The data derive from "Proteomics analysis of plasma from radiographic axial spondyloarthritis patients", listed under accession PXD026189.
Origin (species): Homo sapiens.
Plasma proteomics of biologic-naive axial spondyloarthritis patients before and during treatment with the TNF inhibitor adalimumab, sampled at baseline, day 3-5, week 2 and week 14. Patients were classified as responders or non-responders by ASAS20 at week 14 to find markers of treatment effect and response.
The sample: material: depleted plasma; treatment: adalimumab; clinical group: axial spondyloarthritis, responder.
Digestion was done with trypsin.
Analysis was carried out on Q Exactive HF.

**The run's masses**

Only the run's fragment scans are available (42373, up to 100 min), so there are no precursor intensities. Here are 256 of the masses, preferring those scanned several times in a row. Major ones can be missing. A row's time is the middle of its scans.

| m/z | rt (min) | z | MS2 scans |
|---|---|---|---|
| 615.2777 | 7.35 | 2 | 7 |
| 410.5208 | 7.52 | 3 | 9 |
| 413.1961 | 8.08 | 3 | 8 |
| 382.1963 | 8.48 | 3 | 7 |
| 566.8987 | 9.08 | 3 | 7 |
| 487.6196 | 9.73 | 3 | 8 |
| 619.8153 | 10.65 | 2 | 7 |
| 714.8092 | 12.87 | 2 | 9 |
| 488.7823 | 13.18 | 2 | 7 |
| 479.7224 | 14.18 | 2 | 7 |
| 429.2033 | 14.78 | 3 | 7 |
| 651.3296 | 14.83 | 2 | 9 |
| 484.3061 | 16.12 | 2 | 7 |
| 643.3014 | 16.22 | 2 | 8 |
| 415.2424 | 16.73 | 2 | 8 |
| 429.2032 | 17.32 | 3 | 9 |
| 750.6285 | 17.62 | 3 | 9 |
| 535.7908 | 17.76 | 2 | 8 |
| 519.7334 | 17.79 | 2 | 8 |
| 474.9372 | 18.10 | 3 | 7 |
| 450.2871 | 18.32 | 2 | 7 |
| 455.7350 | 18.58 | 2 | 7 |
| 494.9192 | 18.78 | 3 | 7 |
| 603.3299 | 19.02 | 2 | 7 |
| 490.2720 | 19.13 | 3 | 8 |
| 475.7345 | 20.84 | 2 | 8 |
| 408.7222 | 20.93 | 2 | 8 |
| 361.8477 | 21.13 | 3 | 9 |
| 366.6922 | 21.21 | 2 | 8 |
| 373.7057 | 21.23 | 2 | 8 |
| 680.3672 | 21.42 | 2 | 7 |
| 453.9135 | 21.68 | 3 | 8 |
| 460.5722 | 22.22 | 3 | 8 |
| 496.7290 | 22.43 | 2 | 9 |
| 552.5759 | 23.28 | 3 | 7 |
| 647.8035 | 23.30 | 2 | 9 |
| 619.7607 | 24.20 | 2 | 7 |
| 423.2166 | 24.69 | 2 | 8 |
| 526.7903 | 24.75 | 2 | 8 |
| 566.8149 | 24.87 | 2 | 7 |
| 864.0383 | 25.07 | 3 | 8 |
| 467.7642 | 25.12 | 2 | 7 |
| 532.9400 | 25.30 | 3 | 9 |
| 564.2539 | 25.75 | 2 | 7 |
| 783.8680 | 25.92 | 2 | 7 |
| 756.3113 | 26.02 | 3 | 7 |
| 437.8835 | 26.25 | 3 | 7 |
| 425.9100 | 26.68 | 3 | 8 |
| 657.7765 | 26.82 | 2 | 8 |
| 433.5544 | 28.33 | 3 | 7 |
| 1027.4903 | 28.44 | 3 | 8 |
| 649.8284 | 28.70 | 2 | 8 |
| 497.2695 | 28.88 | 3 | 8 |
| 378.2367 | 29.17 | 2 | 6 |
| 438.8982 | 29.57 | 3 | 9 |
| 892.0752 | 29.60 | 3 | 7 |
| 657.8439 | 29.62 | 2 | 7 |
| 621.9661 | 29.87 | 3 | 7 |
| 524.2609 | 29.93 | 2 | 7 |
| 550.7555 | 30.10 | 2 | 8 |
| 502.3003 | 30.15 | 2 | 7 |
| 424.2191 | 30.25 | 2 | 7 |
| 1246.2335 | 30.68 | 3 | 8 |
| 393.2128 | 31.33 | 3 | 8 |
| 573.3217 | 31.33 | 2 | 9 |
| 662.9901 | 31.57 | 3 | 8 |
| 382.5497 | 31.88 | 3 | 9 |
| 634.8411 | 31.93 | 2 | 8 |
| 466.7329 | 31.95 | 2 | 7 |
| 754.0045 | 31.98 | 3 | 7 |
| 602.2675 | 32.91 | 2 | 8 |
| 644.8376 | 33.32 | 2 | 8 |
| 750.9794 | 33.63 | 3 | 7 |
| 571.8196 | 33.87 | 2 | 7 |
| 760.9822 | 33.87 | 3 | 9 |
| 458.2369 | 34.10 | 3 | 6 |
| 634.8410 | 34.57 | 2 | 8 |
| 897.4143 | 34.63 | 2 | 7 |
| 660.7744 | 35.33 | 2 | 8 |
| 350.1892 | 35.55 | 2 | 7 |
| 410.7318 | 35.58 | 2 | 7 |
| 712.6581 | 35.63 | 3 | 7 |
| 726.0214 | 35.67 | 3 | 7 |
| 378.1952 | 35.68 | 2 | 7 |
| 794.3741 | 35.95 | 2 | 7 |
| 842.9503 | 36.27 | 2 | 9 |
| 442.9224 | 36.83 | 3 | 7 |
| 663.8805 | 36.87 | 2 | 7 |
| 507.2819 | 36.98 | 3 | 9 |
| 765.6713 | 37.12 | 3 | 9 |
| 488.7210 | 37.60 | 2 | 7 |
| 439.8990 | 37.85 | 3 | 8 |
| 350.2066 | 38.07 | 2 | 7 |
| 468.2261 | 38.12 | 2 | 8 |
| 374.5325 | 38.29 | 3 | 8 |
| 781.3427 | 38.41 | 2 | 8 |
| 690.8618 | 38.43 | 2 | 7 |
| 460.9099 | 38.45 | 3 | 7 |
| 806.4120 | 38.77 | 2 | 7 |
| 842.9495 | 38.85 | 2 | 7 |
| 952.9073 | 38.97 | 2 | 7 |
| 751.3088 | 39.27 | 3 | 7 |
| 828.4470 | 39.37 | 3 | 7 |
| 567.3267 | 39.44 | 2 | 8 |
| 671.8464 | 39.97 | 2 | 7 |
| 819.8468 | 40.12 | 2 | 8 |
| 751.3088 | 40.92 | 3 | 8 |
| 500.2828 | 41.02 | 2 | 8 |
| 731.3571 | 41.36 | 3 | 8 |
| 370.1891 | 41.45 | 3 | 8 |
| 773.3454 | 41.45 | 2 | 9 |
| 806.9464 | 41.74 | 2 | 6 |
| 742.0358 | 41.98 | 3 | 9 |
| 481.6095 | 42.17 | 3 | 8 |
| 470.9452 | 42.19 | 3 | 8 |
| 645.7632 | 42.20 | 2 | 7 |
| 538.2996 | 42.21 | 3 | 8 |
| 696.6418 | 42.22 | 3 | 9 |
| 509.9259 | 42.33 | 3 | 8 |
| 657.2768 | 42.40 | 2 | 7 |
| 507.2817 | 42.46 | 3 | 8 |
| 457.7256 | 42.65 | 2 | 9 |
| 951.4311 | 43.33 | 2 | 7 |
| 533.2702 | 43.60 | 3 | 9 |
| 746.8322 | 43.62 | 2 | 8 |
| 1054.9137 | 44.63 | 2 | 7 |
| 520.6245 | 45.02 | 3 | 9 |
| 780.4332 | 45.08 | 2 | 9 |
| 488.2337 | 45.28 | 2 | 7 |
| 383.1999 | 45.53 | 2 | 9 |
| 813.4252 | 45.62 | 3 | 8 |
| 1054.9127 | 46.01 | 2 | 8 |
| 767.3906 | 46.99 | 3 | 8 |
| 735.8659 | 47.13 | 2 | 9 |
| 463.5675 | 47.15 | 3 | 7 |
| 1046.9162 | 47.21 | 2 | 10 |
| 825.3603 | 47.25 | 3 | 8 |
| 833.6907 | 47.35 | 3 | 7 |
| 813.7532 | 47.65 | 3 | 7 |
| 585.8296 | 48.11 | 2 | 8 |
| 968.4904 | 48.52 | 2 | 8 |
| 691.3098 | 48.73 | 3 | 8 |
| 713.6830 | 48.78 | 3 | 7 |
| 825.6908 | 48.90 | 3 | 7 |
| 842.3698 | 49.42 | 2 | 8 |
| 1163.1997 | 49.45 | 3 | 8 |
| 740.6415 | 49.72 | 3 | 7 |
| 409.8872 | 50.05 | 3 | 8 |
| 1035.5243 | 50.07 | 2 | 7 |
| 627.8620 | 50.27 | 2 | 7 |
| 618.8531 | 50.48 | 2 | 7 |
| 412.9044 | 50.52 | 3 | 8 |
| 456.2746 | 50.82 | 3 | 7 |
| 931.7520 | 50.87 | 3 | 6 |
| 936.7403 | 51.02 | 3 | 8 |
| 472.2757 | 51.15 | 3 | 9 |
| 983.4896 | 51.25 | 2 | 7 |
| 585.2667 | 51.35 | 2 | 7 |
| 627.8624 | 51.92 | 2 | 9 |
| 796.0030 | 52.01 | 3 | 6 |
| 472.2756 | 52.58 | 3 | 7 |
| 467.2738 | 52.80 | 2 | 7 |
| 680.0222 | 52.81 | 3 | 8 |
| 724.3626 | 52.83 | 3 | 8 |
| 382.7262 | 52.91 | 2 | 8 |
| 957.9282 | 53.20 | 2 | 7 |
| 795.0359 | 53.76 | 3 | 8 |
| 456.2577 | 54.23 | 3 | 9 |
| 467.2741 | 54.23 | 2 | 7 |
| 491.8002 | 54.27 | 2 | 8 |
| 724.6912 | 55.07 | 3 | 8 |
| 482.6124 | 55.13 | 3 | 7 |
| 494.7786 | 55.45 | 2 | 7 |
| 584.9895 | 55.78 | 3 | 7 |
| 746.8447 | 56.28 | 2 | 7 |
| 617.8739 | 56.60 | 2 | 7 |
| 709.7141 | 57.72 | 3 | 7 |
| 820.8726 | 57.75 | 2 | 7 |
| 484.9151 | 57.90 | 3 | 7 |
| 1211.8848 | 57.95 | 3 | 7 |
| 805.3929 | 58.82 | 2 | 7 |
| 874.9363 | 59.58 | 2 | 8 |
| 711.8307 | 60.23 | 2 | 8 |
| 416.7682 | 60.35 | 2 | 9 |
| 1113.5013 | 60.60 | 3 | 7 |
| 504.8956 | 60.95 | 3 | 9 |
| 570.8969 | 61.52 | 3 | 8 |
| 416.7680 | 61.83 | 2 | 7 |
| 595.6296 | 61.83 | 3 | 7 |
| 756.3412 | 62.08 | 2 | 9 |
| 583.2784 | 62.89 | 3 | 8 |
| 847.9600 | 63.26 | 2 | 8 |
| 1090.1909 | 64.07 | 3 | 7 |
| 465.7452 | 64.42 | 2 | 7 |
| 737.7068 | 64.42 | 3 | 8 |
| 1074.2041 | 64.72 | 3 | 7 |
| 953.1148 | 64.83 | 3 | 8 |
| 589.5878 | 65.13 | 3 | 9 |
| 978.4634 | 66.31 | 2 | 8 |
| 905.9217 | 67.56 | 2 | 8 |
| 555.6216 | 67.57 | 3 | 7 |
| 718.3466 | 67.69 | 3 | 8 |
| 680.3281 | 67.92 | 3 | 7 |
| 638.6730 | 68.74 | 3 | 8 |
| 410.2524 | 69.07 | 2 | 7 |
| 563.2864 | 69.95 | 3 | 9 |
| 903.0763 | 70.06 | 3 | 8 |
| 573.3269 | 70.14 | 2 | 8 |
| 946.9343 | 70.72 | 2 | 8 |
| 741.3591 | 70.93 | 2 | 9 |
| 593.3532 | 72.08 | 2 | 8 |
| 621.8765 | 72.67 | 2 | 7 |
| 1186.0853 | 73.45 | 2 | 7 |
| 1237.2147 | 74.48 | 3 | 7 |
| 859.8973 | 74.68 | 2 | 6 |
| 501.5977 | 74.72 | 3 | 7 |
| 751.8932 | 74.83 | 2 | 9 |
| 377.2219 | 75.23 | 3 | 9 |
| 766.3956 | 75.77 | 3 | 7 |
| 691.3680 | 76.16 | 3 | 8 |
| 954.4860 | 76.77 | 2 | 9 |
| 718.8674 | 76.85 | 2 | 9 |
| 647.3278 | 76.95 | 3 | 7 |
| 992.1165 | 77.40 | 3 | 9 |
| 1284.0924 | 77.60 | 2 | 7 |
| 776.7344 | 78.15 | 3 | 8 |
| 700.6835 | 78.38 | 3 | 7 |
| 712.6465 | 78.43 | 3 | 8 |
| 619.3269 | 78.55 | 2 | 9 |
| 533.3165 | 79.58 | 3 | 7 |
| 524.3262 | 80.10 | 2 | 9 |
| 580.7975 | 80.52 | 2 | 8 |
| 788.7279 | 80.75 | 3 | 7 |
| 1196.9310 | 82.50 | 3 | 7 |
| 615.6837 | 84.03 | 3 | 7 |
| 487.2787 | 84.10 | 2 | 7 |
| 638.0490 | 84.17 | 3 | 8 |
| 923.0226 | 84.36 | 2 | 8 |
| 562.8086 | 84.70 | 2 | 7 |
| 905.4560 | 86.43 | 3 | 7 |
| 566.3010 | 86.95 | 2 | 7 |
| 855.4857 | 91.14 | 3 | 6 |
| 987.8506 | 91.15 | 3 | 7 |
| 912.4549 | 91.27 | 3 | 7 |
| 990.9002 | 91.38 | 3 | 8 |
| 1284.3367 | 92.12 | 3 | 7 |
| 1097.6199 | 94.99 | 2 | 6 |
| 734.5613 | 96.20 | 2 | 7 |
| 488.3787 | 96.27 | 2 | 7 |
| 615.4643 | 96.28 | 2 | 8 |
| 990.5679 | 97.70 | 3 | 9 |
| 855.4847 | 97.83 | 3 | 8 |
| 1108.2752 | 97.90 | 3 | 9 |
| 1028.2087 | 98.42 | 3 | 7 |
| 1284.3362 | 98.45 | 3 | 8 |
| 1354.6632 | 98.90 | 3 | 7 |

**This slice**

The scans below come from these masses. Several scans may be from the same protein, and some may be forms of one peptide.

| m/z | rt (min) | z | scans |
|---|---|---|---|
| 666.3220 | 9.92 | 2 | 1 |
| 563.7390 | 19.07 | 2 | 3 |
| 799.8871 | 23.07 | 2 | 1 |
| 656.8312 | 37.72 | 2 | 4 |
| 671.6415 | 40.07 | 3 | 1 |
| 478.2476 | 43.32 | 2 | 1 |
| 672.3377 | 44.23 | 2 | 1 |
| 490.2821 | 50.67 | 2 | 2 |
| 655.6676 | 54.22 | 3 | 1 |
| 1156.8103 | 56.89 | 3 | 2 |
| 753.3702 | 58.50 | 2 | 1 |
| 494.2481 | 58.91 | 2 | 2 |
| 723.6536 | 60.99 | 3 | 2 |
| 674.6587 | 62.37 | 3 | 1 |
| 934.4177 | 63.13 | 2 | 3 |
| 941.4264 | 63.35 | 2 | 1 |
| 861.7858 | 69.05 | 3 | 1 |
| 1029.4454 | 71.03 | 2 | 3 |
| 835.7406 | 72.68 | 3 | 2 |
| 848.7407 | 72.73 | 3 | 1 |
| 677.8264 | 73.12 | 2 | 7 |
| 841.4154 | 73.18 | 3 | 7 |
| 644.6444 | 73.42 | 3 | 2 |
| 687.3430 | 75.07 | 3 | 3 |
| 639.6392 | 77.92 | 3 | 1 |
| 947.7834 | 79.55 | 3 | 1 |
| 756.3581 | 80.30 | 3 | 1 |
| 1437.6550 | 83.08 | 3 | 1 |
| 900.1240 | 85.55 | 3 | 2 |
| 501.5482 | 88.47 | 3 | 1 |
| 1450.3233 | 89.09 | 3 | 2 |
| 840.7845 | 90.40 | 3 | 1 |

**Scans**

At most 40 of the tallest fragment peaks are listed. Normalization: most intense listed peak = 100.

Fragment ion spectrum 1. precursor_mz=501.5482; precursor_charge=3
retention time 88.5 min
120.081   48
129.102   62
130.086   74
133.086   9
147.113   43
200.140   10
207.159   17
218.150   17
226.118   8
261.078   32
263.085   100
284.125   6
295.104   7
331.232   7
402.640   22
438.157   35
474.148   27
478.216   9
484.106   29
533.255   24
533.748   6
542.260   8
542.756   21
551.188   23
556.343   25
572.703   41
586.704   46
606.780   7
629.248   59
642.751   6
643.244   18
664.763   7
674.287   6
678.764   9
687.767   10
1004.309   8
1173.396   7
Ranked matches: {"MGDM(+31.99)DC(+57.02)SSQKIAK": "25%", "M(+31.99)GDMDC(+57.02)SSQKIAK": "10%", "another sequence or form": "65%"}
These differ only in where the modification sits.
From: Isoform 2 of Dynein axonemal heavy chain 3 (DNAH3, Q8TD57-2), if the peptide is right
Fragment ions (best match):
| m/z | ion |
|---|---|
| 130.086 | y1-NH3 |
| 129.102 | y1-H2O |
| 586.704 | b10(2+) |
| 147.113 | y1 |
| 643.244 | b11(2+) |
| 218.150 | y2 |
| 200.140 | y2-H2O |
| 678.764 | b12(2+) |
| 331.232 | y3 |

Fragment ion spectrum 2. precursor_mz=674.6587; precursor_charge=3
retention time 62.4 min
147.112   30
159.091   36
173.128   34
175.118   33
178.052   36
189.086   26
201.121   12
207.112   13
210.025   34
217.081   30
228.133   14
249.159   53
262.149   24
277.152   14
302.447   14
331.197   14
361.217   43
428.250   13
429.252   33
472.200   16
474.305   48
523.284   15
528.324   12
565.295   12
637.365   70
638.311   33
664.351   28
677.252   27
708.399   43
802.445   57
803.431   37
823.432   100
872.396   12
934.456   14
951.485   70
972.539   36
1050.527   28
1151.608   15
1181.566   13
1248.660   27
Ranked matches: {"DTSC(+57.02)VNPPTVQN(+0.98)AYIVSR": "98%"}
From: Complement factor H (CFH, P08603)
Fragment ions:
| m/z | ion |
|---|---|
| 823.432 | y7 |
| 951.485 | y8 |
| 637.365 | y5 |
| 249.159 | int YI-CO |
| 474.305 | y4 |
| 708.399 | y6 |
| 361.217 | y3 |
| 173.128 | int TV-CO |
| 638.311 | int PPTVQN(+0.98) |
| 175.118 | y1 |
| 217.081 | b2 |
| 664.351 | y12-H2O(2+) |
| 1248.660 | y11 |
| 677.252 | b6 |
| 189.086 | a2 |
| 262.149 | y2 |
| 1151.608 | y10 |
| 523.284 | int PPTVQ |
| 934.456 | y8-NH3 |
| 228.133 | int VQ |
| 277.152 | int YI |
| 201.121 | int TV |

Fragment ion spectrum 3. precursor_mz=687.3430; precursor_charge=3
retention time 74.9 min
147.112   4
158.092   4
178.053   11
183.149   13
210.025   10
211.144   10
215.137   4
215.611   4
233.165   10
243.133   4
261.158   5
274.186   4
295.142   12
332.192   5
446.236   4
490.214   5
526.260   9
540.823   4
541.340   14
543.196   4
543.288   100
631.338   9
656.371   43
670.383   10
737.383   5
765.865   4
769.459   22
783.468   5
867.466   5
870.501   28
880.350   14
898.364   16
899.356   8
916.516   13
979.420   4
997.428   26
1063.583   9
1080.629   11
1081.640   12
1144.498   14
Ranked matches: {"M(+15.99)DYKGDATVFFILPNQGK": "99%"}
From: Kallistatin (SERPINA4, P29622)
Fragment ions:
| m/z | ion |
|---|---|
| 543.288 | y5 |
| 656.371 | y6 |
| 997.428 | b9 |
| 769.459 | y7 |
| 898.364 | b8 |
| 1144.498 | b10 |
| 880.350 | b8-H2O |
| 916.516 | y8 |
| 183.149 | int LP-CO |
| 295.142 | int FF |
| 233.165 | int FI-CO |
| 211.144 | int LP |
| 526.260 | y5-NH3 |
| 1063.583 | y9 |
| 332.192 | y3 |
| 490.214 | b9-H2O(2+) |
| 261.158 | int FI |
| 147.112 | y1 |
| 446.236 | y4 |
| 979.420 | b9-H2O |

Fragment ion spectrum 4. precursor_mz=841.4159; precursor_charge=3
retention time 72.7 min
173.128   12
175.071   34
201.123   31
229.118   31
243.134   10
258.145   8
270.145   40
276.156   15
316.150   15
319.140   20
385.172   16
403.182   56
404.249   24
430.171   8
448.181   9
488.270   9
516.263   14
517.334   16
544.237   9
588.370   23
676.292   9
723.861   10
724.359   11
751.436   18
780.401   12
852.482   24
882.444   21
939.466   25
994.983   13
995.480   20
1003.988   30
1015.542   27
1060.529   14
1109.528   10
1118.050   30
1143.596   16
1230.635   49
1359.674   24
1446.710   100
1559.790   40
Ranked matches: {"SSIDIENGFISESQYTYALKEK": "99%"}
From: Complement factor H (CFH, P08603)
Fragment ions:
| m/z | ion |
|---|---|
| 1446.710 | y12 |
| 403.182 | b4 |
| 1230.635 | y10 |
| 270.145 | b3-H2O |
| 1559.790 | y13 |
| 175.071 | b2 |
| 201.123 | int SI |
| 229.118 | int ID |
| 1003.988 | y17(2+) |
| 1118.050 | y19(2+) |
| 1015.542 | y8 |
| 939.466 | y16(2+) |
| 852.482 | y7 |
| 1359.674 | y11 |
| 404.249 | y3 |
| 588.370 | y5 |
| 882.444 | y15(2+) |
| 319.140 | int NGF |
| 995.480 | y17-NH3(2+) |
| 751.436 | y6 |
| 517.334 | y4 |
| 1143.596 | y9 |
| 385.172 | b4-H2O |
| 316.150 | int SID |
| 276.156 | y2 |
| 1060.529 | y18(2+) |
| 516.263 | b5 |
| 994.983 | y17-H2O(2+) |
| 780.401 | y13(2+) |
| 173.128 | int SI-CO |
| 724.359 | y12(2+)+i |
| 243.134 | int IE |
| 723.861 | y12(2+) |
| 1109.528 | y19-NH3(2+) |
| 448.181 | int ENGF |
| 488.270 | a5 |
| 258.145 | y2-H2O |

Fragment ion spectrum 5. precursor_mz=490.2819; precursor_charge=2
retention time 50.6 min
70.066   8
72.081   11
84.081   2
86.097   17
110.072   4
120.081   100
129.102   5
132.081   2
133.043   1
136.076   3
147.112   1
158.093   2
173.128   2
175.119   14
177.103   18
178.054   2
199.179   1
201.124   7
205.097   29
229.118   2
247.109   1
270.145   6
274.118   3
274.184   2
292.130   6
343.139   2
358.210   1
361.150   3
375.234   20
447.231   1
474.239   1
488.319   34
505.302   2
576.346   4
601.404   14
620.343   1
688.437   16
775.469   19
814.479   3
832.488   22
Ranked matches: {"FGSSLITVR": "99%"}
From: Phosphatidylinositol-glycan-specific phospholipase D (GPLD1, P80108)
Fragment ions:
| m/z | ion |
|---|---|
| 120.081 | Imm-F |
| 488.319 | y4 |
| 205.097 | b2 |
| 832.488 | y8 |
| 375.234 | y3 |
| 775.469 | y7 |
| 177.103 | a2 |
| 86.097 | Imm-L/I |
| 688.437 | y6 |
| 601.404 | y5 |
| 175.119 | y1 |
| 72.081 | Imm-V |
| 201.124 | int SL |
| 292.130 | b3 |
| 814.479 | y8-H2O |
| 361.150 | b4-H2O |
| 274.118 | b3-H2O |
| 274.184 | y2 |
| 173.128 | int SL-CO |
| 158.093 | y1-NH3 |
| 474.239 | b5-H2O |
| 358.210 | y3-NH3 |

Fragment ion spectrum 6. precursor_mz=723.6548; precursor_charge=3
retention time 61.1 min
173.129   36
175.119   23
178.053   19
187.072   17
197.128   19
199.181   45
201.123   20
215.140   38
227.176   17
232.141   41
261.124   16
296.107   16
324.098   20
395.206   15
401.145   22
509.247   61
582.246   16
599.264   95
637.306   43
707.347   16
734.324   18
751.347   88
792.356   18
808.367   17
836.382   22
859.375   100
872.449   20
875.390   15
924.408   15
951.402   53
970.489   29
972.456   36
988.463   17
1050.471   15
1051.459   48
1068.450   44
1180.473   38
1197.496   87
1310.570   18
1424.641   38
Ranked matches: {"KC(+57.02)YFPYLEN(-17.03)GYNQNYGR": "70%", "another sequence or form": "30%"}
From: Complement factor H (CFH, P08603) (or a close relative), if the peptide is right
Fragment ions:
| m/z | ion |
|---|---|
| 859.375 | b6 |
| 599.264 | b4 |
| 751.347 | y6 |
| 1197.496 | y10 |
| 509.247 | y4 |
| 1068.450 | y9 |
| 637.306 | y5 |
| 232.141 | y2 |
| 1180.473 | y10-NH3 |
| 972.456 | b7 |
| 175.119 | y1 |
| 1310.570 | y11 |
| 734.324 | y6-NH3 |
| 261.124 | int PY |
| 395.206 | y3 |

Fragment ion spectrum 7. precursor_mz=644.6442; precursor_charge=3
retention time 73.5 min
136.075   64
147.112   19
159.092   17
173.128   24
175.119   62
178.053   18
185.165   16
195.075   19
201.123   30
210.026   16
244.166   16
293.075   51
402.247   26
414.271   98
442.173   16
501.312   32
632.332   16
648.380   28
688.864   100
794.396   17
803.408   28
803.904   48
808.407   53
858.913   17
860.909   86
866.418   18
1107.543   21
Ranked matches: {"NPDNDIRPW(+15.99)C(+57.02)FVLNR": "70%", "NPDNDIRP(+15.99)WC(+57.02)FVLNR": "5%", "another sequence or form": "25%"}
These differ only in where the modification sits.
From: Coagulation factor XII (F12, P00748), if the peptide is right
Fragment ions (best match):
| m/z | ion |
|---|---|
| 688.864 | y10(2+) |
| 860.909 | y13(2+) |
| 175.119 | y1 |
| 808.407 | y6 |
| 803.904 | y12(2+)+i |
| 501.312 | y4 |
| 803.408 | y12(2+) |
| 648.380 | y5 |
| 402.247 | y3 |
| 1107.543 | y8 |
| 195.075 | b2-NH3 |
| 794.396 | y12-H2O(2+) |
| 159.092 | Imm-W |
| 632.332 | y9(2+) |

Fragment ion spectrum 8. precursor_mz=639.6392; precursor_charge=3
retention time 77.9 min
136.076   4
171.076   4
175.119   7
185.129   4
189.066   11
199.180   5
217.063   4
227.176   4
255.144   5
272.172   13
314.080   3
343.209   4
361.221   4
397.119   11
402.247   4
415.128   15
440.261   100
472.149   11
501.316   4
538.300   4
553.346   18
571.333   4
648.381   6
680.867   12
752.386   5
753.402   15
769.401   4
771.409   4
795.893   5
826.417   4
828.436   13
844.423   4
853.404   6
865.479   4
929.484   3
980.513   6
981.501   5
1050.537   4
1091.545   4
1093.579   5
Ranked matches: {"NPDN(+0.98)DIRPWC(+57.02)FVLNR": "40%", "another sequence or form": "60%"}
From: Coagulation factor XII (F12, P00748), if the peptide is right
Fragment ions:
| m/z | ion |
|---|---|
| 680.867 | y10(2+) |
| 175.119 | y1 |
| 648.381 | y5 |
| 853.404 | y13(2+) |
| 795.893 | y12(2+) |
| 402.247 | y3 |
| 501.316 | y4 |
| 1091.545 | y8 |

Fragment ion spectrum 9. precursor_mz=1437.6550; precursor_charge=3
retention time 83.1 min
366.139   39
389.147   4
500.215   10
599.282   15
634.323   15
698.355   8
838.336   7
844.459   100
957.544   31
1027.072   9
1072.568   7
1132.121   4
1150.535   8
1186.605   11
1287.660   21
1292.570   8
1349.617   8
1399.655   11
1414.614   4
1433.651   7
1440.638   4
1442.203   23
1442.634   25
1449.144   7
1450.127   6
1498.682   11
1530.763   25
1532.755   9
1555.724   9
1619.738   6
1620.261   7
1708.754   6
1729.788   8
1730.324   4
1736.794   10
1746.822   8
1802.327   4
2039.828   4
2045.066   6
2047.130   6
Ranked matches: none found

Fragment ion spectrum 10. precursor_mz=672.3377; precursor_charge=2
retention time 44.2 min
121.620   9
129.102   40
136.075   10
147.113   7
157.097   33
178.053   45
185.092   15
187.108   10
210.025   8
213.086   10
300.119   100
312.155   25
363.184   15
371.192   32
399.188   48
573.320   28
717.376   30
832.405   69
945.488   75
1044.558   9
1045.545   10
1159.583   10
Ranked matches: {"SPDVIN(+0.98)GSPISQ(+0.98)K": "99%"}
From: Complement factor H (CFH, P08603)
Fragment ions:
| m/z | ion |
|---|---|
| 300.119 | b3 |
| 945.488 | y9 |
| 832.405 | y8 |
| 399.188 | b4 |
| 129.102 | y1-H2O |
| 157.097 | a2 |
| 371.192 | a4 |
| 717.376 | y7 |
| 573.320 | y5 |
| 312.155 | int PDV |
| 185.092 | b2 |
| 363.184 | y3 |
| 1159.583 | y11 |
| 213.086 | int PD |
| 1044.558 | y10 |
| 147.113 | y1 |

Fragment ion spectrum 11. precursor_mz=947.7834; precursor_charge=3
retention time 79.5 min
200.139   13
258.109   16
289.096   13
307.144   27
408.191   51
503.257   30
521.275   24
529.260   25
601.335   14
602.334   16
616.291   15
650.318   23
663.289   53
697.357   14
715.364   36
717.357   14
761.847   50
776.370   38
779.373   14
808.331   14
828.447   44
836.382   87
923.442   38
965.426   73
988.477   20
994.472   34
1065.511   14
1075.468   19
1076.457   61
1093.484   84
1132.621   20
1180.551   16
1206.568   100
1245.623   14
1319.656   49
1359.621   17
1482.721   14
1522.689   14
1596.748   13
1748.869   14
Ranked matches: {"DGEKVSVLC(+57.02)QENYLIQEGEEITC(+57.02)K": "99%"}
From: Complement factor H (CFH, P08603)
Fragment ions:
| m/z | ion |
|---|---|
| 1206.568 | y10 |
| 836.382 | y7 |
| 1093.484 | y9 |
| 965.426 | y8 |
| 1076.457 | y9-NH3 |
| 408.191 | y3 |
| 761.847 | b13(2+) |
| 1319.656 | y11 |
| 828.447 | b8 |
| 715.364 | b7 |
| 994.472 | b17-H2O(2+) |
| 307.144 | y2 |
| 529.260 | b5 |
| 521.275 | y4 |
| 650.318 | y5 |
| 988.477 | b9 |
| 1075.468 | y9-H2O |
| 1359.621 | b12 |
| 258.109 | int QE |
| 616.291 | b6 |
| 1482.721 | y12 |
| 1748.869 | b15 |
| 697.357 | b7-H2O |
| 1522.689 | b13 |
| 289.096 | int C(+57.02)Q |
| 1596.748 | y13 |

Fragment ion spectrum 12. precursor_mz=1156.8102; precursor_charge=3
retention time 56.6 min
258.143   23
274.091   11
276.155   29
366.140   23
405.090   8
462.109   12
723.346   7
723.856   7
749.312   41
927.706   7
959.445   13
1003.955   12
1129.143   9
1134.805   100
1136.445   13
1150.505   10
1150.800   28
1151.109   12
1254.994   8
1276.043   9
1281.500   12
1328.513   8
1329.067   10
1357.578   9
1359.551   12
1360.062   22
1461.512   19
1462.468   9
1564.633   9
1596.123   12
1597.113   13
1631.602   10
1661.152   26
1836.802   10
Ranked matches: {"C(+57.02)NMGYEYSER(+0.98)GDAVC(+57.02)TESGWRPLPSC(+57.02)EEK": "15%", "C(+57.02)NMGYEYSERGDAVC(+57.02)TESGWRPLPSC(+57.02)EEK selected as M+1": "10%", "C(+57.02)NMGYEYSERGDAVC(+57.02)TESGWR(+0.98)PLPSC(+57.02)EEK": "5%", "another sequence or form": "70%"}
From: Complement factor H (CFH, P08603), if the peptide is right
Fragment ions (best match):
| m/z | ion |
|---|---|
| 749.312 | y6 |
| 276.155 | y2 |
| 1150.800 | prec-H2O(3+) |
| 258.143 | y2-H2O |
| 1597.113 | b27(2+) |
| 959.445 | y8 |
| 1151.109 | prec-NH3(3+) |
| 1276.043 | y22(2+) |
| 1357.578 | y23(2+) |
| 723.346 | y12(2+) |

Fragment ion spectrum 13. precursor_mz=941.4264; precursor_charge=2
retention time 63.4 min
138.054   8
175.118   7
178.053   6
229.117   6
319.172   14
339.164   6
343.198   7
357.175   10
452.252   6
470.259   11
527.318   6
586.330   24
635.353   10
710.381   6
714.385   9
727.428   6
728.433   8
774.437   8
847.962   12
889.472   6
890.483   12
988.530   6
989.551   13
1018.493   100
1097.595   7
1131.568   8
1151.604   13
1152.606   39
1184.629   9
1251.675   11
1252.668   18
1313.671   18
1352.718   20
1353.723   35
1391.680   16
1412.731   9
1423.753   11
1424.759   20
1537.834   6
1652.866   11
Ranked matches: {"SC(+71.04)DNPYIPNGDYSPLR": "35%", "another sequence or form": "65%"}
From: Complement factor H (CFH, P08603), if the peptide is right
Fragment ions:
| m/z | ion |
|---|---|
| 1018.493 | y9 |
| 1391.680 | y12 |
| 635.353 | y5 |
| 1131.568 | y10 |
| 175.118 | y1 |

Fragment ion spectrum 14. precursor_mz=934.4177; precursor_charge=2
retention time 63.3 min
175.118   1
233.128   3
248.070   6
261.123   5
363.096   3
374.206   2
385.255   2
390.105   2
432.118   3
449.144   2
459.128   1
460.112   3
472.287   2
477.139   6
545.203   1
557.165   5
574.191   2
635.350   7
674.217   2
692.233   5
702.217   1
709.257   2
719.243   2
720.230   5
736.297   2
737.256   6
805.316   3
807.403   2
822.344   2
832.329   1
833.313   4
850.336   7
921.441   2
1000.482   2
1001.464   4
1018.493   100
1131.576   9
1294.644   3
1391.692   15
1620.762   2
Ranked matches: {"SC(+57.02)DNPYIPNGDYSPLR": "99%"}
From: Complement factor H (CFH, P08603)
Fragment ions:
| m/z | ion |
|---|---|
| 1018.493 | y9 |
| 1391.692 | y12 |
| 1131.576 | y10 |
| 635.350 | y5 |
| 850.336 | b7 |
| 248.070 | b2 |
| 477.139 | b4 |
| 737.256 | b6 |
| 720.230 | b6-NH3 |
| 261.123 | int PY |
| 557.165 | b5-NH3 |
| 833.313 | b7-NH3 |
| 1001.464 | y9-NH3 |
| 1294.644 | y11 |
| 233.128 | int PY-CO |
| 363.096 | b3 |
| 460.112 | b4-NH3 |
| 822.344 | a7 |
| 385.255 | y3 |
| 574.191 | b5 |
| 374.206 | int PYI |
| 719.243 | b6-H2O |
| 807.403 | y7 |
| 472.287 | y4 |
| 709.257 | a6 |
| 390.105 | int C(+57.02)DN |
| 1620.762 | y14 |
| 449.144 | a4 |
| 1000.482 | y9-H2O |
| 921.441 | y8 |
| 832.329 | b7-H2O |
| 175.118 | y1 |
| 459.128 | b4-H2O |

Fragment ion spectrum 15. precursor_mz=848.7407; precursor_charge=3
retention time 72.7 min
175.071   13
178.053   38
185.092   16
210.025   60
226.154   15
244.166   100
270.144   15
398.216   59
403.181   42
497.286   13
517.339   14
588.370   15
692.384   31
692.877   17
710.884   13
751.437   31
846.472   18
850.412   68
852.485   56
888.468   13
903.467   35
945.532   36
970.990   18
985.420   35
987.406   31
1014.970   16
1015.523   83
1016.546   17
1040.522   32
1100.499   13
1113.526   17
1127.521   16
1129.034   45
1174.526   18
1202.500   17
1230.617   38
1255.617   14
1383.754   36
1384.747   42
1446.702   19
Against scan 4, the neutral mass is about 21.97 Da heavier. Shared peaks include that scan's b2, b4, y4, y5, y6, y7, y10 and y12. Moved by the same mass, divided by the ion's charge: that scan's y17(2+) to 1014.970, y19(2+) to 1129.034.
Ranked matches: {"SSIDIENGFISESQYTYALKEK and a sodium ion in place of a proton (+21.982 Da), position not fixed by the fragments": "90%"}
From: Complement factor H (CFH, P08603)
Fragment ions:
| m/z | ion |
|---|---|
| 852.485 | y7 |
| 1129.034 | y19(2+) |
| 403.181 | b4 |
| 1230.617 | y10 |
| 985.420 | b9 |
| 751.437 | y6 |
| 1446.702 | y12 |
| 1014.970 | y17(2+) |
| 588.370 | y5 |
| 270.144 | b3-H2O |
| 517.339 | y4 |
| 175.071 | b2 |

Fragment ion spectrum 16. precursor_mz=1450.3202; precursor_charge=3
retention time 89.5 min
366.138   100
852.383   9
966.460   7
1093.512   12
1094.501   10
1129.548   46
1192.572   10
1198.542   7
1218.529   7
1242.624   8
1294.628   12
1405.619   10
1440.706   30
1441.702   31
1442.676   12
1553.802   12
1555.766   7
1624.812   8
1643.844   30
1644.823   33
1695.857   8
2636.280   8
Ranked matches: {"N(+0.98)GNLQYDLHYWLGNEC(+57.02)SQDESGAAAIFTVQLDDYLNGR selected as M+1": "20%", "N(+0.98)GNLQYDLHYWLGNEC(+57.02)SQ(+0.98)DESGAAAIFTVQLDDYLNGR": "10%", "N(+0.98)GNLQYDLHYWLGN(+0.98)EC(+57.02)SQDESGAAAIFTVQLDDYLNGR": "10%", "another sequence or form": "60%"}
From: Gelsolin (GSN, P06396), if the peptide is right
Fragment ions (best match):
| m/z | ion |
|---|---|
| 1441.702 | y12+i |
| 1440.706 | y12 |
| 1093.512 | y9 |
| 1553.802 | y13 |
| 1192.572 | y10 |
| 1405.619 | b11 |
| 852.383 | y7 |
| 1624.812 | y14 |
| 1695.857 | y15 |

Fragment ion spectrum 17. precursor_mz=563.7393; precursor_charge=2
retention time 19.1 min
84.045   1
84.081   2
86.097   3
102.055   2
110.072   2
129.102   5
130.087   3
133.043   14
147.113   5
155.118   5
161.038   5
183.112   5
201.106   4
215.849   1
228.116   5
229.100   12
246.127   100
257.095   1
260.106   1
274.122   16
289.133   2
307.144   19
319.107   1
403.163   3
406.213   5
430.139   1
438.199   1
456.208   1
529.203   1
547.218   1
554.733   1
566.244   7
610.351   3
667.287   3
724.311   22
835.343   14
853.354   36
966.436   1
Ranked matches: {"C(+57.02)IEGTC(+57.02)VC(+57.02)K": "99%"}
From: Complement factor I (CFI, P05156)
Fragment ions:
| m/z | ion |
|---|---|
| 246.127 | a2 |
| 853.354 | y7 |
| 724.311 | y6 |
| 307.144 | y2 |
| 274.122 | b2 |
| 133.043 | a1 |
| 835.343 | y7-H2O |
| 566.244 | y4 |
| 147.113 | y1 |
| 129.102 | y1-H2O |
| 406.213 | y3 |
| 667.287 | y5 |
| 403.163 | b3 |
| 130.087 | y1-NH3 |
| 86.097 | Imm-L/I |
| 289.133 | y2-H2O |
| 102.055 | Imm-E |
| 84.081 | Imm-K-NH3 |
| 554.733 | prec-H2O(2+) |
| 260.106 | int C(+57.02)V |
| 966.436 | y8 |
| 84.045 | Imm-E-H2O |
| 319.107 | int GTC(+57.02) |

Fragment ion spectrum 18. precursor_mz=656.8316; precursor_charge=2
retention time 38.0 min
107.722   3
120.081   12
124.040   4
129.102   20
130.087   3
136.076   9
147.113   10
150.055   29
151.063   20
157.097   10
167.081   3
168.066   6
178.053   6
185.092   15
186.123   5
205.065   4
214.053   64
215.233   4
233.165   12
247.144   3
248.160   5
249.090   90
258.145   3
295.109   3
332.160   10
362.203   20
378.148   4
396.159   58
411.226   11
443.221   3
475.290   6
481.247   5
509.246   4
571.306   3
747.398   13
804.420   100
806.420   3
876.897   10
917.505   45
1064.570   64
Ranked matches: {"TM(+15.99)FIGGSQLSQK": "99%"}
From: Phosphatidylinositol-glycan-specific phospholipase D (GPLD1, P80108)
Fragment ions:
| m/z | ion |
|---|---|
| 804.420 | y8 |
| 249.090 | b2 |
| 1064.570 | y10 |
| 396.159 | b3 |
| 917.505 | y9 |
| 362.203 | y3 |
| 129.102 | y1-H2O |
| 185.092 | b2-CH4SO |
| 747.398 | y7 |
| 120.081 | Imm-F |
| 147.113 | y1 |
| 332.160 | b3-CH4SO |
| 475.290 | y4 |
| 481.247 | a4 |
| 378.148 | b3-H2O |
| 509.246 | b4 |
| 258.145 | y2-NH3 |
| 295.109 | int M(+15.99)F |
| 130.087 | y1-NH3 |

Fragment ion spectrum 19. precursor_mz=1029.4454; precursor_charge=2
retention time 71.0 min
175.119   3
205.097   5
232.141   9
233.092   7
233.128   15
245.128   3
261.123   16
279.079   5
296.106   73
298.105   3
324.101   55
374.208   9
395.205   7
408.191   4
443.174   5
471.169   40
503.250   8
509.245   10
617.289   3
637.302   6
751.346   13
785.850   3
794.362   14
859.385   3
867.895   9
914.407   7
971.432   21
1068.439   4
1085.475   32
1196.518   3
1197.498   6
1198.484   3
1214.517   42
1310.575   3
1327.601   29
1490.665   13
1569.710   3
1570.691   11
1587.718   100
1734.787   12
Ranked matches: {"C(+57.02)YFPYLENGYNQNYGR": "99%"}
From: Complement factor H (CFH, P08603) (or a close relative)
Fragment ions:
| m/z | ion |
|---|---|
| 1587.718 | y13 |
| 296.106 | a2 |
| 324.101 | b2 |
| 1214.517 | y10 |
| 471.169 | b3 |
| 1085.475 | y9 |
| 1327.601 | y11 |
| 971.432 | y8 |
| 261.123 | int PY |
| 233.128 | int PY-CO |
| 794.362 | y13(2+) |
| 1490.665 | y12 |
| 751.346 | y6 |
| 1734.787 | y14 |
| 1570.691 | y13-NH3 |
| 509.245 | y4 |
| 867.895 | y14(2+) |
| 232.141 | y2 |
| 374.208 | int PYL |
| 503.250 | int PYLE |
| 914.407 | y7 |
| 395.205 | y3 |
| 637.302 | y5 |
| 1197.498 | y10-NH3 |
| 443.174 | a3 |
| 408.191 | int YFP |
| 1068.439 | y9-NH3 |
| 785.850 | y13-NH3(2+) |
| 1310.575 | y11-NH3 |
| 1569.710 | y13-H2O |
| 617.289 | int PYLEN |
| 175.119 | y1 |
| 245.128 | int FP |
| 859.385 | y14-NH3(2+) |

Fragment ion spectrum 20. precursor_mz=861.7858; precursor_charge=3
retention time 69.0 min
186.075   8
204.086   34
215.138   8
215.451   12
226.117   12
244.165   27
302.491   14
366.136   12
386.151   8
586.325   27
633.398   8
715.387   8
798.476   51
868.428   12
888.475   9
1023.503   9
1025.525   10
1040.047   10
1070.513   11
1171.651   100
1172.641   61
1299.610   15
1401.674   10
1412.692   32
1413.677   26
Ranked matches: {"SITC(+57.02)IHGVW(+15.99)TQLPQC(+57.02)VAIDKLK": "40%", "another sequence or form": "60%"}
From: Complement factor H (CFH, P08603), if the peptide is right
Fragment ions:
| m/z | ion |
|---|---|
| 1171.651 | y10 |
| 1412.692 | b12 |
| 586.325 | y10(2+) |
| 1299.610 | b11 |
| 868.428 | b8 |
| 1070.513 | b9 |

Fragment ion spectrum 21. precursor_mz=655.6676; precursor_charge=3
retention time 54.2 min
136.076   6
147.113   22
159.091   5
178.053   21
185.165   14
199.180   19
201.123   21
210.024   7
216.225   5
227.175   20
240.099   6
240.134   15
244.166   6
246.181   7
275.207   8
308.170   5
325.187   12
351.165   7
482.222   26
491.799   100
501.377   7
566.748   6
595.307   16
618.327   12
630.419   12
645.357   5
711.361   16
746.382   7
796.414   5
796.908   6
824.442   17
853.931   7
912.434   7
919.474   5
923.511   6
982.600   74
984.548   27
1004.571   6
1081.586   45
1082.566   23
Ranked matches: {"EKDNERVFSLQWGEVK selected as M+1": "90%"}
From: Complement factor I (CFI, P05156)
Fragment ions:
| m/z | ion |
|---|---|
| 147.113 | y1 |
| 240.134 | b2-H2O |
| 618.327 | y5 |
| 746.382 | y6 |
| 246.181 | y2 |
| 853.931 | y14(2+) |
| 159.091 | Imm-W |
| 796.414 | y13(2+) |

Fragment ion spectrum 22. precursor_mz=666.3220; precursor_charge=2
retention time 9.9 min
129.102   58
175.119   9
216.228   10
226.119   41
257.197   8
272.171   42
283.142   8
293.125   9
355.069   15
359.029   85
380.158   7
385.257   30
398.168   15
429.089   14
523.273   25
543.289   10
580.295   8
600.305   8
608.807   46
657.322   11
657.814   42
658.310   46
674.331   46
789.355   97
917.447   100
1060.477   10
Ranked matches: {"DGNKKDC(+57.02)ELPR": "99%"}
From: Complement factor I (CFI, P05156)
Fragment ions:
| m/z | ion |
|---|---|
| 917.447 | y7 |
| 789.355 | y6 |
| 608.807 | y10(2+) |
| 658.310 | b6 |
| 674.331 | y5 |
| 272.171 | y2 |
| 657.814 | prec-NH3(2+) |
| 385.257 | y3 |
| 523.273 | y8(2+) |
| 398.168 | b4-NH3 |
| 657.322 | prec-H2O(2+) |
| 543.289 | b5 |
| 1060.477 | b9 |
| 175.119 | y1 |
| 600.305 | y10-NH3(2+) |
| 580.295 | y9(2+) |
| 257.197 | int KK |

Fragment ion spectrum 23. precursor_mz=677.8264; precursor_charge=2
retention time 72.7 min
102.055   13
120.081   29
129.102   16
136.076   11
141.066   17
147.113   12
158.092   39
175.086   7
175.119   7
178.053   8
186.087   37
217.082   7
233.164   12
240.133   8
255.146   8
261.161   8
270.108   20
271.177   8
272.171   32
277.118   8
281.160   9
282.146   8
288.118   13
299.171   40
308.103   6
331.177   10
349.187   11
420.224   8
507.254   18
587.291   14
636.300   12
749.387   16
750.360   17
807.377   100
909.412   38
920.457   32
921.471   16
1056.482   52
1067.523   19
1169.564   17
Ranked matches: {"ASEFLGYWEPR": "99%"}
From: Coagulation factor V (F5, P12259)
Fragment ions:
| m/z | ion |
|---|---|
| 807.377 | y6 |
| 158.092 | y1-NH3 |
| 920.457 | y7 |
| 272.171 | y2 |
| 120.081 | Imm-F |
| 270.108 | b3-H2O |
| 1067.523 | y8 |
| 141.066 | b2-H2O |
| 750.360 | y5 |
| 587.291 | y4 |
| 102.055 | Imm-E |
| 288.118 | b3 |
| 233.164 | int FL-CO |
| 136.076 | Imm-Y |
| 255.146 | y2-NH3 |
| 277.118 | int EF |
| 261.161 | int FL |
| 217.082 | int SE |
| 175.119 | y1 |

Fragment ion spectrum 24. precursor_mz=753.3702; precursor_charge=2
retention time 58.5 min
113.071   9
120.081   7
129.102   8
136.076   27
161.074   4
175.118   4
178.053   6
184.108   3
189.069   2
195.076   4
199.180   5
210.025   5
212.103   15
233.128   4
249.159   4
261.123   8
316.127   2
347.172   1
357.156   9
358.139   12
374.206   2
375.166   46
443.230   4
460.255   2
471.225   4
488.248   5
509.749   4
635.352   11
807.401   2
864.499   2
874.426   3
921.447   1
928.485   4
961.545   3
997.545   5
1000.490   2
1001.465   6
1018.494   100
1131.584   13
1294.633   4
Relative to scan 14, the neutral mass is about 362.10 Da lighter. Shared peaks include scan 14's y1, y5, y7, y8, y9, y10 and y11. Shifted by that mass: that scan's b5 to 212.103 (b2 here), b6 to 375.166 (b3 here), b7 to 488.248 (b4 here).
Ranked matches: {"NPYIPNGDYSPLR": "99%"}
From: Complement factor H (CFH, P08603)
Fragment ions:
| m/z | ion |
|---|---|
| 1018.494 | y9 |
| 375.166 | b3 |
| 136.076 | Imm-Y |
| 212.103 | b2 |
| 1131.584 | y10 |
| 358.139 | b3-NH3 |
| 635.352 | y5 |
| 357.156 | b3-H2O |
| 261.123 | int PY |
| 1001.465 | y9-NH3 |
| 488.248 | b4 |
| 471.225 | b4-NH3 |
| 175.118 | y1 |
| 509.749 | y9(2+) |
| 233.128 | int PY-CO |
| 1294.633 | y11 |
| 195.076 | b2-NH3 |
| 184.108 | a2 |
| 460.255 | a4 |
| 807.401 | y7 |
| 374.206 | int PYI |
| 1000.490 | y9-H2O |
| 347.172 | a3 |
| 921.447 | y8 |

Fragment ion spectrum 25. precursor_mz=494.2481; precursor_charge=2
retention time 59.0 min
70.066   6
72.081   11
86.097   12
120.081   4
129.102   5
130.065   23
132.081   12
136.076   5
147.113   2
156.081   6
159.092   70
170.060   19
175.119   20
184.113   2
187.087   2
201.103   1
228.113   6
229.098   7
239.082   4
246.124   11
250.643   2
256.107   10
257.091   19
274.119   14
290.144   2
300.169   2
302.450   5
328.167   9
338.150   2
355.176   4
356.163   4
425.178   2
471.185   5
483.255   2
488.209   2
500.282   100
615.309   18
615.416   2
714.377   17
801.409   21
Ranked matches: {"WSVDPLDR": "99%"}
From: Gelsolin (GSN, P06396)
Fragment ions:
| m/z | ion |
|---|---|
| 500.282 | y4 |
| 159.092 | Imm-W |
| 801.409 | y7 |
| 175.119 | y1 |
| 615.309 | y5 |
| 714.377 | y6 |
| 274.119 | b2 |
| 86.097 | Imm-L/I |
| 246.124 | a2 |
| 72.081 | Imm-V |
| 256.107 | b2-H2O |
| 70.066 | Imm-P |
| 355.176 | b3-H2O |
| 488.209 | b4 |
| 290.144 | y2 |
| 483.255 | y4-NH3 |
| 250.643 | y4(2+) |

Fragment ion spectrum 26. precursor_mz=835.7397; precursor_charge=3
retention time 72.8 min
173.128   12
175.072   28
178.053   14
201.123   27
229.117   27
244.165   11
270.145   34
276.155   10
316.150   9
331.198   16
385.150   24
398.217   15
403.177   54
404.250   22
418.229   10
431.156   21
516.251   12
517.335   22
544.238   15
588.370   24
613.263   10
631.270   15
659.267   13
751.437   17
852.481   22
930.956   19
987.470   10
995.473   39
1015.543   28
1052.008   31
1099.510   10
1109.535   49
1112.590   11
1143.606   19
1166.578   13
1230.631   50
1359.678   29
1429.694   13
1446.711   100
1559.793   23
Against scan 4, this peptide measures about 17.03 Da lighter. Recurring here: scan 4's y6, y7, y8, y9, y10, y11, y12 and y13. Moved by the same mass, divided by the ion's charge: that scan's y16(2+) to 930.956, y17(2+) to 995.473, y18(2+) to 1052.008, y19(2+) to 1109.535.
Ranked matches: {"SSIDIEN(-17.03)GFISESQYTYALKEK": "70%", "another sequence or form": "30%"}
From: Complement factor H (CFH, P08603), if the peptide is right
Fragment ions:
| m/z | ion |
|---|---|
| 1446.711 | y12 |
| 403.177 | b4 |
| 1230.631 | y10 |
| 1109.535 | y19(2+) |
| 995.473 | y17(2+) |
| 270.145 | b3-H2O |
| 1052.008 | y18(2+) |
| 1359.678 | y11 |
| 175.072 | b2 |
| 1015.543 | y8 |
| 201.123 | int SI |
| 229.117 | int ID |
| 588.370 | y5 |
| 1559.793 | y13 |
| 404.250 | y3 |
| 852.481 | y7 |
| 517.335 | y4 |
| 431.156 | int EN(-17.03)GF |
| 930.956 | y16(2+) |
| 1143.606 | y9 |
| 751.437 | y6 |
| 1429.694 | y12-NH3 |
| 173.128 | int SI-CO |
| 276.155 | y2 |
| 418.229 | y7-NH3(2+) |
| 316.150 | int SID |

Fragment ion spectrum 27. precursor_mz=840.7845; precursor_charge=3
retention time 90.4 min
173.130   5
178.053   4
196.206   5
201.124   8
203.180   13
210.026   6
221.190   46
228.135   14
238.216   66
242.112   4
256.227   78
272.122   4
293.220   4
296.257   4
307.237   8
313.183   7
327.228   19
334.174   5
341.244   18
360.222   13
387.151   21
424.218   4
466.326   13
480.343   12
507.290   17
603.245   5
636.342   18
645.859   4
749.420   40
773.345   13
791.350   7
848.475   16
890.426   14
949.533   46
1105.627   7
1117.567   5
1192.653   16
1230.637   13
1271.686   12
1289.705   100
Ranked matches: none found
A peptide near this m/z would explain some peaks: VDDGVASFVLNLPSGVTVLEFNVK (3+, m/z 840.45): y3 360.222, b4 387.151, y4 507.290, y6 749.420, b9 890.426, y8 949.533, y10 1105.627, y11 1192.653, b12 1230.637, y12 1289.705

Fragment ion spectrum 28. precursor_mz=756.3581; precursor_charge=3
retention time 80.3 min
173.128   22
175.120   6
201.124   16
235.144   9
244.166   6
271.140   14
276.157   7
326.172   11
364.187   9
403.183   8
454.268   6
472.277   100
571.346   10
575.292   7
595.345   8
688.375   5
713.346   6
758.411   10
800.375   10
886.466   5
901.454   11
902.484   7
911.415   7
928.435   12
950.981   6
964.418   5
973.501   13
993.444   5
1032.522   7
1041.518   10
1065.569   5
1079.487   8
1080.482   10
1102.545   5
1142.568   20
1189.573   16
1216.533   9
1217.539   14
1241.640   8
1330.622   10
Ranked matches: {"SSIDIEN(+0.98)GFISESQYTYALK selected as M+1": "70%", "another sequence or form": "30%"}
From: Complement factor H (CFH, P08603), if the peptide is right
Fragment ions:
| m/z | ion |
|---|---|
| 1189.573 | y10 |
| 973.501 | y8 |
| 758.411 | y6 |
| 403.183 | b4 |
| 595.345 | y5 |
| 886.466 | y7 |
| 1102.545 | y9 |
| 964.418 | b9 |

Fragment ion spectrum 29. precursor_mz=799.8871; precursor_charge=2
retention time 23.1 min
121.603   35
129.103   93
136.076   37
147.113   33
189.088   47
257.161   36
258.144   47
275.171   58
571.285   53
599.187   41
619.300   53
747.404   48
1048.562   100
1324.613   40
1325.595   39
Ranked matches: no confident match

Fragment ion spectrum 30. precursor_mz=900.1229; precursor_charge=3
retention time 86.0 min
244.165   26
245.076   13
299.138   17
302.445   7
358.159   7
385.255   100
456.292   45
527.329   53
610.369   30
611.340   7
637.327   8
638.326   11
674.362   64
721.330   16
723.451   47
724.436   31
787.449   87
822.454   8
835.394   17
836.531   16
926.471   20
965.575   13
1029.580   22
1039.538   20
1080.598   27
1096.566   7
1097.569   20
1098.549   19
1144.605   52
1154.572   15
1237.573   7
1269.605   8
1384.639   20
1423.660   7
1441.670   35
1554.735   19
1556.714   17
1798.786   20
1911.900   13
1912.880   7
Ranked matches: {"FGGVLHLSDLDDDGLDEIIM(+15.99)AAPLR": "90%"}
From: Phosphatidylinositol-glycan-specific phospholipase D (GPLD1, P80108)
Fragment ions:
| m/z | ion |
|---|---|
| 385.255 | y3 |
| 787.449 | y7 |
| 674.362 | y6 |
| 527.329 | y5 |
| 1144.605 | y10 |
| 723.451 | y7-CH4SO |
| 456.292 | y4 |
| 1441.670 | b14 |
| 610.369 | y6-CH4SO |
| 1080.598 | y10-CH4SO |
| 1029.580 | y9 |
| 1384.639 | b13 |
| 1798.786 | b17 |
| 1039.538 | b10 |
| 926.471 | b9 |
| 1554.735 | b15 |
| 835.394 | b16(2+) |
| 721.330 | b14(2+) |
| 836.531 | y8-CH4SO |
| 1154.572 | b11 |
| 965.575 | y9-CH4SO |
| 245.076 | int DE |
| 1911.900 | b18 |
| 1269.605 | b12 |
| 1423.660 | b14-H2O |
| 611.340 | b6 |
| 358.159 | int LDE |

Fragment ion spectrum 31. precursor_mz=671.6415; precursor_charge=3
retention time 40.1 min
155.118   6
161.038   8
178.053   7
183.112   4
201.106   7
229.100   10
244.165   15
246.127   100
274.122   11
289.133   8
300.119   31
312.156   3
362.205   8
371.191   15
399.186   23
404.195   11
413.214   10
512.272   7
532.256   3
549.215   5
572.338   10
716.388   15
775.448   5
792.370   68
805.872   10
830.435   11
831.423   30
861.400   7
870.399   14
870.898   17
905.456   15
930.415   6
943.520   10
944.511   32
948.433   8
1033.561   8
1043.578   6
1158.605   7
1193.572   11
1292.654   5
Relative to scan 17, this peptide measures about 886.44 Da heavier. Recurring here: scan 17's b2. Moved by the same mass: scan 17's y1 to 1033.561 (y8 here), y2 to 1193.572 (y9 here), y3 to 1292.654 (y10 here).
Ranked matches: {"C(+57.02)IEGTC(+57.02)VC(+57.02)KLPYQC(+57.02)PK": "99%"}
From: Complement factor I (CFI, P05156)
Fragment ions:
| m/z | ion |
|---|---|
| 246.127 | a2 |
| 792.370 | y6 |
| 870.898 | y14(2+)+i |
| 905.456 | y7 |
| 244.165 | y2 |
| 870.399 | y14(2+) |
| 1193.572 | y9 |
| 404.195 | y3 |
| 274.122 | b2 |
| 805.872 | y13(2+) |
| 289.133 | int C(+57.02)K |
| 1033.561 | y8 |
| 861.400 | y14-H2O(2+) |
| 1292.654 | y10 |
| 549.215 | int PYQC(+57.02) |
| 532.256 | y4 |

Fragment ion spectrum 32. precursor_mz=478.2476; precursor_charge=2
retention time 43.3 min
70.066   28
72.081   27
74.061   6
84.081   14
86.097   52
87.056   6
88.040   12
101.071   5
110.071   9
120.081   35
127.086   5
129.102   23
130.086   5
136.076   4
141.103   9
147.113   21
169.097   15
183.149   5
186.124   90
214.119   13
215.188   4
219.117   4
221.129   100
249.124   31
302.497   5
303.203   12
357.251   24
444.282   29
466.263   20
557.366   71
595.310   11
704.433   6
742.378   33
Ranked matches: {"NVFEYGVK": "99%"}
From: Complement factor H (CFH, P08603)
Fragment ions:
| m/z | ion |
|---|---|
| 186.124 | a2 |
| 120.081 | Imm-F |
| 742.378 | y6 |
| 72.081 | Imm-V |
| 129.102 | y1-H2O |
| 147.113 | y1 |
| 466.263 | y4 |
| 84.081 | Imm-K-NH3 |
| 214.119 | b2 |
| 303.203 | y3 |
| 595.310 | y5 |
| 87.056 | a1 |
| 130.086 | y1-NH3 |
| 136.076 | Imm-Y |

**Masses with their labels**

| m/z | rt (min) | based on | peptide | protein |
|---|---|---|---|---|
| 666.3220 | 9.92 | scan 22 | DGNKKDC(+57.02)ELPR | CFI |
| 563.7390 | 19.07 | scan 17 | C(+57.02)IEGTC(+57.02)VC(+57.02)K | CFI |
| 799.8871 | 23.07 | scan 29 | no label | - |
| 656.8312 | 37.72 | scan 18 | TM(+15.99)FIGGSQLSQK | GPLD1 |
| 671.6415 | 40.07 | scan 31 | C(+57.02)IEGTC(+57.02)VC(+57.02)KLPYQC(+57.02)PK | CFI |
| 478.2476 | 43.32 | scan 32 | NVFEYGVK | CFH |
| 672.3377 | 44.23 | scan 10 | SPDVIN(+0.98)GSPISQ(+0.98)K | CFH |
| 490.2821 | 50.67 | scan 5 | FGSSLITVR | GPLD1 |
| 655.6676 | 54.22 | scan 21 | EKDNERVFSLQWGEVK selected as M+1 | CFI |
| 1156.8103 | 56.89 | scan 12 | C(+57.02)NMGYEYSER(+0.98)GDAVC(+57.02)TESGWRPLPSC(+57.02)EEK (only a guess) | CFH, if the peptide is right |
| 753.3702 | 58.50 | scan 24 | NPYIPNGDYSPLR | CFH |
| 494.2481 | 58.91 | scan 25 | WSVDPLDR | GSN |
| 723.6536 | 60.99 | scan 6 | KC(+57.02)YFPYLEN(-17.03)GYNQNYGR (uncertain) | CFH (or a close relative), if the peptide is right |
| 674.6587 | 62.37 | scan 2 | DTSC(+57.02)VNPPTVQN(+0.98)AYIVSR | CFH |
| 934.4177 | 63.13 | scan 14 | SC(+57.02)DNPYIPNGDYSPLR | CFH |
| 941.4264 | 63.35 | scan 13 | SC(+71.04)DNPYIPNGDYSPLR (only a guess) | CFH, if the peptide is right |
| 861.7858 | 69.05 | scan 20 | SITC(+57.02)IHGVW(+15.99)TQLPQC(+57.02)VAIDKLK (only a guess) | CFH, if the peptide is right |
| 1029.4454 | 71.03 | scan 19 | C(+57.02)YFPYLENGYNQNYGR | CFH (or a close relative) |
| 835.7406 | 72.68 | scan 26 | SSIDIEN(-17.03)GFISESQYTYALKEK (uncertain) | CFH, if the peptide is right |
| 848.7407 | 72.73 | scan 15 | SSIDIENGFISESQYTYALKEK with a sodium ion in place of a proton (+21.982 Da); the site is not settled | CFH |
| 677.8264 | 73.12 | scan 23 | ASEFLGYWEPR | F5 |
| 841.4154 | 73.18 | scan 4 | SSIDIENGFISESQYTYALKEK | CFH |
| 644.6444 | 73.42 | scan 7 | NPDNDIRPW(+15.99)C(+57.02)FVLNR (uncertain) | F12, if the peptide is right |
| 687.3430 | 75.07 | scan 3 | M(+15.99)DYKGDATVFFILPNQGK | SERPINA4 |
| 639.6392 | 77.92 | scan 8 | NPDN(+0.98)DIRPWC(+57.02)FVLNR (only a guess) | F12, if the peptide is right |
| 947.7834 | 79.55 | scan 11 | DGEKVSVLC(+57.02)QENYLIQEGEEITC(+57.02)K | CFH |
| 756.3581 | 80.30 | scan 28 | SSIDIEN(+0.98)GFISESQYTYALK selected as M+1 (uncertain) | CFH, if the peptide is right |
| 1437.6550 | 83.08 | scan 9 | no label | - |
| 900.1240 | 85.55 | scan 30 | FGGVLHLSDLDDDGLDEIIM(+15.99)AAPLR | GPLD1 |
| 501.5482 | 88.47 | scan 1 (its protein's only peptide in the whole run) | MGDM(+31.99)DC(+57.02)SSQKIAK (only a guess) | DNAH3, if the peptide is right (rests on one peptide) |
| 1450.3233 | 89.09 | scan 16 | N(+0.98)GNLQYDLHYWLGNEC(+57.02)SQDESGAAAIFTVQLDDYLNGR selected as M+1 (only a guess) | GSN, if the peptide is right |
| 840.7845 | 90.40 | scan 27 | no label | - |

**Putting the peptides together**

- Scans 2, 4, 10, 11, 14, 15, 19, 24 and 32: 8 peptides of Complement factor H (CFH, P08603). These scans cover residues 102-109, 212-224, 266-281, 389-404, 451-472, 831-854 and 1045-1062 of its 1231 residues. 1 of the peptides could also come from a close relative. Scans 6, 12, 13, 20, 26 and 28 may belong here too.
- Scans 5, 18 and 30: 3 peptides of Phosphatidylinositol-glycan-specific phospholipase D (GPLD1, P80108). These scans cover residues 352-363, 718-742 and 800-808 of its 840 residues.
- Scans 17, 21, 22 and 31: 4 peptides of Complement factor I (CFI, P05156). These scans cover residues 54-69, 438-448 and 475-490 of its 583 residues.